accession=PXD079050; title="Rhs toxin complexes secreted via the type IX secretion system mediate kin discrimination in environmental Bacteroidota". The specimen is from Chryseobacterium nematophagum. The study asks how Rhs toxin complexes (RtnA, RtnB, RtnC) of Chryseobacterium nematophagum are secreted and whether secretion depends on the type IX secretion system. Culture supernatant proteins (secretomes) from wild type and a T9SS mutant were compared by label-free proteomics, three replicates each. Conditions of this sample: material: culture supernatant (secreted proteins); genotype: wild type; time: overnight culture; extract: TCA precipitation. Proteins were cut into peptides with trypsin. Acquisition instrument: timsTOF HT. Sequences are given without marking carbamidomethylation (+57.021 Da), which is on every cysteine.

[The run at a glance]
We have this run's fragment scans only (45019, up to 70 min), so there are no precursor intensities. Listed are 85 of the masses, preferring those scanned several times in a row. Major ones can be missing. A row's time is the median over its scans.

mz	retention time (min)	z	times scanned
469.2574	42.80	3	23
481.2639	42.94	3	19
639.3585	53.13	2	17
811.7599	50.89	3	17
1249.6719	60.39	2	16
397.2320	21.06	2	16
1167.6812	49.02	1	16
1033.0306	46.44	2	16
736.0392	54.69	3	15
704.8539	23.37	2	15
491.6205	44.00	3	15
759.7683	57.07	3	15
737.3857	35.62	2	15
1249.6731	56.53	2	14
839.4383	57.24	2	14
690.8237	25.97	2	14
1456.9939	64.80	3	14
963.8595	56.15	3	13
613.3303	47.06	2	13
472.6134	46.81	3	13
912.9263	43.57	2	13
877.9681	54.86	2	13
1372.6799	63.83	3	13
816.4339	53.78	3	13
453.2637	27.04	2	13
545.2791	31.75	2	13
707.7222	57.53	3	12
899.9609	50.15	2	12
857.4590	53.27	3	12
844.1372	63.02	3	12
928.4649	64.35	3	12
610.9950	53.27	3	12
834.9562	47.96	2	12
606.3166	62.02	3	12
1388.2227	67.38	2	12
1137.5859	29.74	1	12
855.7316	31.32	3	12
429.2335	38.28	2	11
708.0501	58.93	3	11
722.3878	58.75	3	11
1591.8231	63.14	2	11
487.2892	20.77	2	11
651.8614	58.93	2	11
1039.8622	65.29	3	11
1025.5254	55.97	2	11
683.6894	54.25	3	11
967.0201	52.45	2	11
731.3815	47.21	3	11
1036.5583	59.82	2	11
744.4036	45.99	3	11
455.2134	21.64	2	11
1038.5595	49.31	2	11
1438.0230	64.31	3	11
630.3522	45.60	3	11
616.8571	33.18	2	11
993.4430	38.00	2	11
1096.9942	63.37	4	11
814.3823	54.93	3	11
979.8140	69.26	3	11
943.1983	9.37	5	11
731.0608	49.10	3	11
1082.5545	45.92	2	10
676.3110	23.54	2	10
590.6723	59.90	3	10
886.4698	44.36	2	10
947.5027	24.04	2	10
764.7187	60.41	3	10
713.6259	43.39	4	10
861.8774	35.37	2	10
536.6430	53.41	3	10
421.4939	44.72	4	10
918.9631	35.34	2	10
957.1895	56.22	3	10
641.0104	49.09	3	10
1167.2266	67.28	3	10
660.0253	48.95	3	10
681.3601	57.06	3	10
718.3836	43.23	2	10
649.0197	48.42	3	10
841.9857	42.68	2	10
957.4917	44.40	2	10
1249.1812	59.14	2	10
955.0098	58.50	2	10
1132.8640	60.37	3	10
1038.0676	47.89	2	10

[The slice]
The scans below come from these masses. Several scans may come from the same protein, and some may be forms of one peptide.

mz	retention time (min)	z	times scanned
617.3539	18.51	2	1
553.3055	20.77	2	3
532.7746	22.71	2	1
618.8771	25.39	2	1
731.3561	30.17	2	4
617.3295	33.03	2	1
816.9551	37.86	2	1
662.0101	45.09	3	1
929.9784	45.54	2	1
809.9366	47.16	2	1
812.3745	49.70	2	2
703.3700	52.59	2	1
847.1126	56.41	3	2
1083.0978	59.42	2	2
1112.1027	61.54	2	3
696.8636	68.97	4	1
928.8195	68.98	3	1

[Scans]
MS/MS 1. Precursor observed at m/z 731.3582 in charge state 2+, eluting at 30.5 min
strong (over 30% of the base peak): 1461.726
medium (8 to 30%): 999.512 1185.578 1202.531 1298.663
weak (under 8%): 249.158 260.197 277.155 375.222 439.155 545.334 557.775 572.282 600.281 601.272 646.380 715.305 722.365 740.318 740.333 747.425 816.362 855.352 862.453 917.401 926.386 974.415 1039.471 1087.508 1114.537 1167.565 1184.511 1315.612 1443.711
ID: YLADHDTTGLDIK [0.90]
What each peak is:
249.158: a2
260.197: y2
277.155: b2
375.222: y3
439.155: internal-ADHD
545.334: y5
557.775: y10++
572.282: a5
600.281: b5
646.380: y6
715.305: b6
722.365: parent-H2O++
747.425: y7
816.362: b7
862.453: y8
917.401: b8
974.415: b9
999.512: y9
1087.508: b10
1114.537: y10
1167.565: y11-H2O
1184.511: b11-H2O
1185.578: y11
1202.531: b11
1298.663: y12
1315.612: b12
1461.726: parent

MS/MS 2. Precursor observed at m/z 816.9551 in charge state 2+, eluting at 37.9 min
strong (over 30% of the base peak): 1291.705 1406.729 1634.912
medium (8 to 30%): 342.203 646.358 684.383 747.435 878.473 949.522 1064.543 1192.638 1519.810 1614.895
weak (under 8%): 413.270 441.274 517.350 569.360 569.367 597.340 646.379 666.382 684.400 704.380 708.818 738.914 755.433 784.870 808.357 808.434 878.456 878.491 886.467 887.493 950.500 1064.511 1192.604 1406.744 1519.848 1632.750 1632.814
ID: ILDVKDAMTETLKR [0.99]
What each peak is:
342.203: b3
441.274: b4
517.350: y4
569.367: b5
646.358: y11++
646.379: y5
666.382: b6-H2O
684.400: b6
747.435: y6
755.433: b7
808.434: parent-NH3++
878.473: y7
886.467: b8
949.522: y8
1064.543: y9
1192.638: y10
1291.705: y11
1406.729: y12
1519.810: y13

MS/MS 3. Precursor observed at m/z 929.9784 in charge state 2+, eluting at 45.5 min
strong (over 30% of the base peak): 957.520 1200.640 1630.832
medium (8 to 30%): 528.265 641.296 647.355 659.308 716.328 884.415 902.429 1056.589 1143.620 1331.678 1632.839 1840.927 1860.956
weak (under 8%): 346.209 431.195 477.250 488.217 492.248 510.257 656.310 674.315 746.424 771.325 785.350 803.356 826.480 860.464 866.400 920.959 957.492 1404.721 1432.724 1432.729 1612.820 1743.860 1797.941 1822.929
ID: LDPTTMGSVPNVGLMAQK [0.99]
What each peak is:
346.209: y3
431.195: internal-PTTM
477.250: y4
488.217: internal-PTTMG
510.257: b5-H2O
528.265: b5
641.296: b6-H2O
647.355: y6
659.308: b6
716.328: b7
746.424: y7
785.350: b8-H2O
803.356: b8
860.464: y8
884.415: b9-H2O
902.429: b9
957.520: y9
1056.589: y10
1143.620: y11
1200.640: y12
1331.678: y13
1432.729: y14
1612.820: y16-H2O
1630.832: y16

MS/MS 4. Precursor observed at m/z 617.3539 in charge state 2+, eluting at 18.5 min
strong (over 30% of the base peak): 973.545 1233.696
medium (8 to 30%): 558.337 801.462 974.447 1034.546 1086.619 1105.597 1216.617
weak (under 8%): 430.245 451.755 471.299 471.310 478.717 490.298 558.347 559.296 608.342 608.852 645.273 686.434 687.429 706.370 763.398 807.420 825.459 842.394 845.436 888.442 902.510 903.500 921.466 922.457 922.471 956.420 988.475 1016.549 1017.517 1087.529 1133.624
ID: FLATDKSPARK [0.99]
What each peak is:
451.755: y8++
471.299: y4
558.337: y5
608.342: parent-H2O++
686.434: y6
763.398: b7
801.462: y7
902.510: y8
973.545: y9
1086.619: y10
1233.696: parent

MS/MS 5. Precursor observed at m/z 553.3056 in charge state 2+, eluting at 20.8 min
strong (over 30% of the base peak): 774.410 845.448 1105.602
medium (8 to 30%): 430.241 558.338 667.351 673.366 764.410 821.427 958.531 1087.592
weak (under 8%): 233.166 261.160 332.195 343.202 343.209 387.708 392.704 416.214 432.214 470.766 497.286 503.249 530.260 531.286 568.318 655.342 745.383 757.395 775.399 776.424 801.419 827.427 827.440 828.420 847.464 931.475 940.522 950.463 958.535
Against scan 4, this peptide measures about 128.10 Da lighter. Moved by the same mass: that scan's y4 to 343.209 (y3 here), y5 to 430.241 (y4 here), y6 to 558.338 (y5 here), y7 to 673.366 (y6 here), y8 to 774.410 (y7 here).
ID: FLATDKSPAR [0.99]
What each peak is:
233.166: a2
261.160: b2
332.195: b3
343.209: y3
387.708: y7++
416.214: internal-ATDK
430.241: y4
470.766: y9-H2O++
530.260: b5-H2O
558.338: y5
673.366: y6
745.383: b7-H2O
774.410: y7
827.440: y8-H2O
828.420: y8-NH3
845.448: y8
940.522: y9-H2O
958.531: y9
1105.602: parent

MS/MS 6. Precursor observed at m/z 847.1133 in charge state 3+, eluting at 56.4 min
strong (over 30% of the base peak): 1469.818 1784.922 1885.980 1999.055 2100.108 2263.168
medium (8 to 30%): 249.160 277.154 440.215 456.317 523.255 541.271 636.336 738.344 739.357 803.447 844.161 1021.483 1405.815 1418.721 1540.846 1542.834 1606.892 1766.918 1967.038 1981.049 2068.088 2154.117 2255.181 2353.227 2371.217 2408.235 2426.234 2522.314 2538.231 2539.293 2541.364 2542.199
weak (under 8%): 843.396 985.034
ID: IYYTLTDEAPM[+15.9949]LATHSFLPIVK [0.90]
What each peak is:
249.160: a2
277.154: b2
440.215: b3
456.317: y4
523.255: b4-H2O
541.271: b4
636.336: b5-H2O
1405.815: y13-CH4SO
1469.818: y13
1540.846: y14
1766.918: y16-H2O
1784.922: y16
1885.980: y17
1981.049: y18-H2O
1999.055: y18
2100.108: y19
2263.168: y20
2408.235: y21-H2O
2426.234: y21

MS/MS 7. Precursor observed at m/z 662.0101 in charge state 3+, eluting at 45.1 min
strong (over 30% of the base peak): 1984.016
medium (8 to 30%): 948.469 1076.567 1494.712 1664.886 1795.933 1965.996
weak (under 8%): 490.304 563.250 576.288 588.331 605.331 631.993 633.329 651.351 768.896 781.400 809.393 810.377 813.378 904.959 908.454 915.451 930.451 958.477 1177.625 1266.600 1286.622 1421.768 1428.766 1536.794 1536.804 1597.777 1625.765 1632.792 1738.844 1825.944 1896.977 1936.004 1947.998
ID: STMKDVFVKDDIDMLVK [0.99]
What each peak is:
490.304: y4
563.250: b5
576.288: b10++
605.331: y5
768.896: y13++
809.393: b7
813.378: b14++
908.454: b8
930.451: y8-H2O
948.469: y8
1076.567: y9
1266.600: b11
1421.768: y12
1494.712: b13
1536.794: y13
1625.765: b14
1664.886: y14
1738.844: b15
1795.933: y15
1896.977: y16
1984.016: parent

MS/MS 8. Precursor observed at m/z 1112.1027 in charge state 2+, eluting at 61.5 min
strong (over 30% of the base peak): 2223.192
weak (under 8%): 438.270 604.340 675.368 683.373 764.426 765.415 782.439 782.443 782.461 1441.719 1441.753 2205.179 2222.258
ID: LPNISASVPQLDEAIAELQSK [0.90]
What each peak is:
438.270: b4
675.368: y6
683.373: b7
764.426: b8-H2O
765.415: b8-NH3
782.439: b8
1441.753: y13
2223.192: parent

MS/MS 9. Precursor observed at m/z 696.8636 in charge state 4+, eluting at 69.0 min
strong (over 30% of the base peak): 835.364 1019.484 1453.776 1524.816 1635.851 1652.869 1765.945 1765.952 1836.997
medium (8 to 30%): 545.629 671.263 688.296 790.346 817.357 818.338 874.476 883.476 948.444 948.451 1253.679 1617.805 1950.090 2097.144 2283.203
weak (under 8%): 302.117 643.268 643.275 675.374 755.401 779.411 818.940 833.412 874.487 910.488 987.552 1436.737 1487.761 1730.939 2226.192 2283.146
ID: WDSLGEFLALQASLEHLAQTQGNKK [0.99]
What each peak is:
302.117: b2
675.374: y6
688.296: b6
817.357: b7-H2O
835.364: b7
874.476: y8
883.476: y16++
910.488: y17-NH3++
948.444: b8
987.552: y9
1019.484: b9
1436.737: y13-NH3
1453.776: y13
1524.816: y14
1635.851: y15-NH3
1652.869: y15
1765.952: y16
1836.997: y17
1950.090: y18
2097.144: y19
2226.192: y20
2283.203: y21

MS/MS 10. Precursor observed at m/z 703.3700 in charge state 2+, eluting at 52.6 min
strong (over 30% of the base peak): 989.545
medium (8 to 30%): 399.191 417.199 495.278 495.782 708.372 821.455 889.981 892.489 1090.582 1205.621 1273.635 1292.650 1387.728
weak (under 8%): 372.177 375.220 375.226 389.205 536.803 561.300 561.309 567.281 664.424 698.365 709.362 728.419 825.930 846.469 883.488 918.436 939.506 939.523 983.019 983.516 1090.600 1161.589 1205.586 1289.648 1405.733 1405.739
ID: LSDTPAIFWLDK [0.99]
What each peak is:
375.226: y3
389.205: a4
399.191: b4-H2O
417.199: b4
495.278: y8++
495.782: y8++ isotope
561.300: y4
567.281: b6-H2O
698.365: b7
708.372: y5
821.455: y6
892.489: y7
989.545: y8
1090.600: y9
1205.621: y10
1292.650: y11
1405.739: parent

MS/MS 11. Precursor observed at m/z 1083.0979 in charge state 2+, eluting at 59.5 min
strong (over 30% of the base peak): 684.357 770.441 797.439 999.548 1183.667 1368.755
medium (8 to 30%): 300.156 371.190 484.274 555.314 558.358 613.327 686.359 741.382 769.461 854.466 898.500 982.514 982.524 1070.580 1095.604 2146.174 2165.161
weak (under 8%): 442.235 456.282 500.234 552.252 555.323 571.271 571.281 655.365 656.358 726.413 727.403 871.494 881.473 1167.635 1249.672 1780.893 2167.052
ID: IADALAELGQLATQPDANIIK [0.99]
What each peak is:
300.156: b3
371.190: b4
456.282: a5
484.274: b5
555.314: b6
558.358: y5
656.358: a7
684.357: b7
770.441: y7
797.439: b8
854.466: b9
881.473: y8-NH3
898.500: y8
982.524: b10
999.548: y9
1070.580: y10
1095.604: b11
1183.667: y11
1249.672: b13-H2O
1368.755: y13

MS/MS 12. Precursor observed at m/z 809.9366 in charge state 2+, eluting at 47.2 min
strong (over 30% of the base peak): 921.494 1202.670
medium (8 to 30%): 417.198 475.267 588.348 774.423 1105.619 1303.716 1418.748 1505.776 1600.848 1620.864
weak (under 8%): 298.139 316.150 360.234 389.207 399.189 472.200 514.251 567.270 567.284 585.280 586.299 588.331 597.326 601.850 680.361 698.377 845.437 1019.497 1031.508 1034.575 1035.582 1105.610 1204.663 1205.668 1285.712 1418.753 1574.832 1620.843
Relative to scan 10, this peptide measures about 213.13 Da heavier. Recurring here: scan 10's b4 and b7. Shifted by that mass: scan 10's y3 to 588.348 (y5 here), y4 to 774.423 (y6 here), y5 to 921.494 (y7 here), y6 to 1034.575 (y8 here), y7 to 1105.619 (y9 here).
ID: LSDTPAIFWLDKGR [0.99]
What each peak is:
298.139: b3-H2O
316.150: b3
360.234: y3
399.189: b4-H2O
417.198: b4
475.267: y4
514.251: b5
567.284: b6-H2O
585.280: b6
588.348: y5
680.361: b7-H2O
698.377: b7
774.423: y6
845.437: b8
921.494: y7
1031.508: b9
1034.575: y8
1035.582: y8 isotope
1105.619: y9
1202.670: y10
1285.712: y11-H2O
1303.716: y11
1418.748: y12
1505.776: y13

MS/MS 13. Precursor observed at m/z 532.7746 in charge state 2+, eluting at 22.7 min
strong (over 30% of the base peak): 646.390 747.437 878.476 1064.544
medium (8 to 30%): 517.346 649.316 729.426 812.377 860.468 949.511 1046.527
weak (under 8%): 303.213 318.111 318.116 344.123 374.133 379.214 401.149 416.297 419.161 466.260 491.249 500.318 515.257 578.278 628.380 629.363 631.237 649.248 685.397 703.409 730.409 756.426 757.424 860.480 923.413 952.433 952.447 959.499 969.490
Against scan 2, this peptide measures about 568.36 Da lighter. Recurring here: that scan's y4, y5, y6, y7 and y8. Shifted by that mass: that scan's b8 to 318.111 (b3 here).
ID: DAMTETLKR [0.99]
What each peak is:
303.213: y2
318.111: b3
401.149: b4-H2O
416.297: y3
419.161: b4
466.260: y8-H2O++
500.318: y4-NH3
517.346: y4
628.380: y5-H2O
629.363: y5-NH3
631.237: b6-H2O
646.390: y5
649.248: b6
729.426: y6-H2O
730.409: y6-NH3
747.437: y6
860.468: y7-H2O
878.476: y7
949.511: y8
1064.544: parent

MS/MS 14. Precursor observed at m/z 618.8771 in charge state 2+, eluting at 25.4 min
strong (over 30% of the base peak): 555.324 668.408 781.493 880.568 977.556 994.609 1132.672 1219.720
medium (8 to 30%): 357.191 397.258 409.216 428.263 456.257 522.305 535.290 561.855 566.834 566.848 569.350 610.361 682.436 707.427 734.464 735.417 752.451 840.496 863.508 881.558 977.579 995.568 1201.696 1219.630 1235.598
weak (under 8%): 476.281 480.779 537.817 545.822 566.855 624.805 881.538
ID: NKNVLLSAHLK [0.99]
What each peak is:
357.191: b3
397.258: y3
428.263: a4
456.257: b4
545.822: b10++
555.324: y5
561.855: y10++
569.350: b5
610.361: parent-NH3++
668.408: y6
682.436: b6
781.493: y7
840.496: b8
880.568: y8
977.556: b9
977.579: y9-NH3
994.609: y9

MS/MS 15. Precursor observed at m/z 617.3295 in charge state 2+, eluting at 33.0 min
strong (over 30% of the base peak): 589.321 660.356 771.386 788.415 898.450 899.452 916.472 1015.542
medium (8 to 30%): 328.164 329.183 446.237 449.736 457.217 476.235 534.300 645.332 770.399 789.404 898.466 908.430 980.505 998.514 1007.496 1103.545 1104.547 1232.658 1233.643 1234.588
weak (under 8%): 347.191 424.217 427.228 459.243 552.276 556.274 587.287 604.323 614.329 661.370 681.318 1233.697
ID: AFVQQAIEEAK [0.99]
What each peak is:
328.164: internal-QQA
329.183: y3-H2O
347.191: y3
427.228: internal-VQQA
446.237: b4
449.736: y8-H2O++
476.235: y4
589.321: y5
645.332: b6
660.356: y6
770.399: y7-H2O
771.386: y7-NH3
788.415: y7
898.466: y8-H2O
899.452: y8-NH3
916.472: y8
1015.542: y9
1233.643: parent

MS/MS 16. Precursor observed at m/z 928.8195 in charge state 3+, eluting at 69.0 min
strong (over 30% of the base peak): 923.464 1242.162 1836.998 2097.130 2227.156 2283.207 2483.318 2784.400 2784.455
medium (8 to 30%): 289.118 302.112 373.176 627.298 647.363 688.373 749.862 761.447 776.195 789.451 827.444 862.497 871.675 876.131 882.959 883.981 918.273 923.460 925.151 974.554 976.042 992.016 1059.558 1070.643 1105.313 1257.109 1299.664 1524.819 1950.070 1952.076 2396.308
Same neutral mass as scan 9, in a different charge state and at about the same time. Shared peaks include scan 9's b2, y14, y17, y18, y19 and y21.
ID: WDSLGEFLALQASLEHLAQTQGNKK [0.90]
What each peak is:
302.112: b2
1242.162: y23++
1299.664: y24++
1524.819: y14
1836.998: y17
1950.070: y18
2097.130: y19
2283.207: y21
2396.308: y22
2483.318: y23

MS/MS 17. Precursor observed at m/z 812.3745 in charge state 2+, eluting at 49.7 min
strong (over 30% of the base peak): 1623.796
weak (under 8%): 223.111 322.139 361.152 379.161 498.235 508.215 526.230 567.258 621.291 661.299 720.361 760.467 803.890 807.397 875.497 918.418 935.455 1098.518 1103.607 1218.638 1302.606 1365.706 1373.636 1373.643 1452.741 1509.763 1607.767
ID: SYAGFYQSVIDDMK [0.99]
What each peak is:
223.111: a2
322.139: b3
361.152: b4-H2O
379.161: b4
498.235: a5
508.215: y4
526.230: b5
621.291: y5
720.361: y6
807.397: y7
918.418: y8-NH3
935.455: y8
1098.518: y9
1302.606: y11
1373.643: y12
Likely co-fragmented peptide: NGSFDIDDRISLGSK, 2+, precursor 812.40. Ions: y7 760.467, y8 875.497, y10 1103.607, y11 1218.638, y12 1365.706, y13 1452.741, y14 1509.763

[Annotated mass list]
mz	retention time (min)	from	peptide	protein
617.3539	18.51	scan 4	FLATDKSPARK	Isocitrate dehydrogenase [NADP] (A0A3M7LB53)
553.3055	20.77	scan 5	FLATDKSPAR	Isocitrate dehydrogenase [NADP] (A0A3M7LB53)
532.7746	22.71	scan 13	DAMTETLKR	Isocitrate dehydrogenase [NADP] (A0A3M7LB53)
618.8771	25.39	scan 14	NKNVLLSAHLK	Isocitrate dehydrogenase [NADP] (A0A3M7LB53)
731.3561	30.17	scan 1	YLADHDTTGLDIK	Isocitrate dehydrogenase [NADP] (A0A3M7LB53)
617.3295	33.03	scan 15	AFVQQAIEEAK	Isocitrate dehydrogenase [NADP] (A0A3M7LB53)
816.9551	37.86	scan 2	ILDVKDAMTETLKR	Isocitrate dehydrogenase [NADP] (A0A3M7LB53)
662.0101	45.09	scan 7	STMKDVFVKDDIDMLVK	YceI family protein (A0A3M7L7F7)
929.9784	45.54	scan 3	LDPTTMGSVPNVGLMAQK	Isocitrate dehydrogenase [NADP] (A0A3M7LB53)
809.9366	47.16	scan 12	LSDTPAIFWLDKGR	Isocitrate dehydrogenase [NADP] (A0A3M7LB53)
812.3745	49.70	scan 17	SYAGFYQSVIDDMK	Isocitrate dehydrogenase [NADP] (A0A3M7LB53)
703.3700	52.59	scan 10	LSDTPAIFWLDK	Isocitrate dehydrogenase [NADP] (A0A3M7LB53)
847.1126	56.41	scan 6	IYYTLTDEAPM[+15.9949]LATHSFLPIVK	Isocitrate dehydrogenase [NADP] (A0A3M7LB53)
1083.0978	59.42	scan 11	IADALAELGQLATQPDANIIK	Isocitrate dehydrogenase [NADP] (A0A3M7LB53)
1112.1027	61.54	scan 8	LPNISASVPQLDEAIAELQSK	Isocitrate dehydrogenase [NADP] (A0A3M7LB53)
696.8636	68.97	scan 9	WDSLGEFLALQASLEHLAQTQGNKK	Isocitrate dehydrogenase [NADP] (A0A3M7LB53)
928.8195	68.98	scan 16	WDSLGEFLALQASLEHLAQTQGNKK	Isocitrate dehydrogenase [NADP] (A0A3M7LB53)

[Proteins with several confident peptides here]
- Scans 1, 2, 3, 4, 5, 6, 8, 9, 10, 11, 12, 13, 14, 15, 16 and 17: 15 peptides of Isocitrate dehydrogenase [NADP] (D1632_09180, A0A3M7LB53). These scans cover residues 7-28, 63-104, 235-256, 380-393, 398-415, 478-491, 504-530, 600-624 and 639-649 of its 739 residues.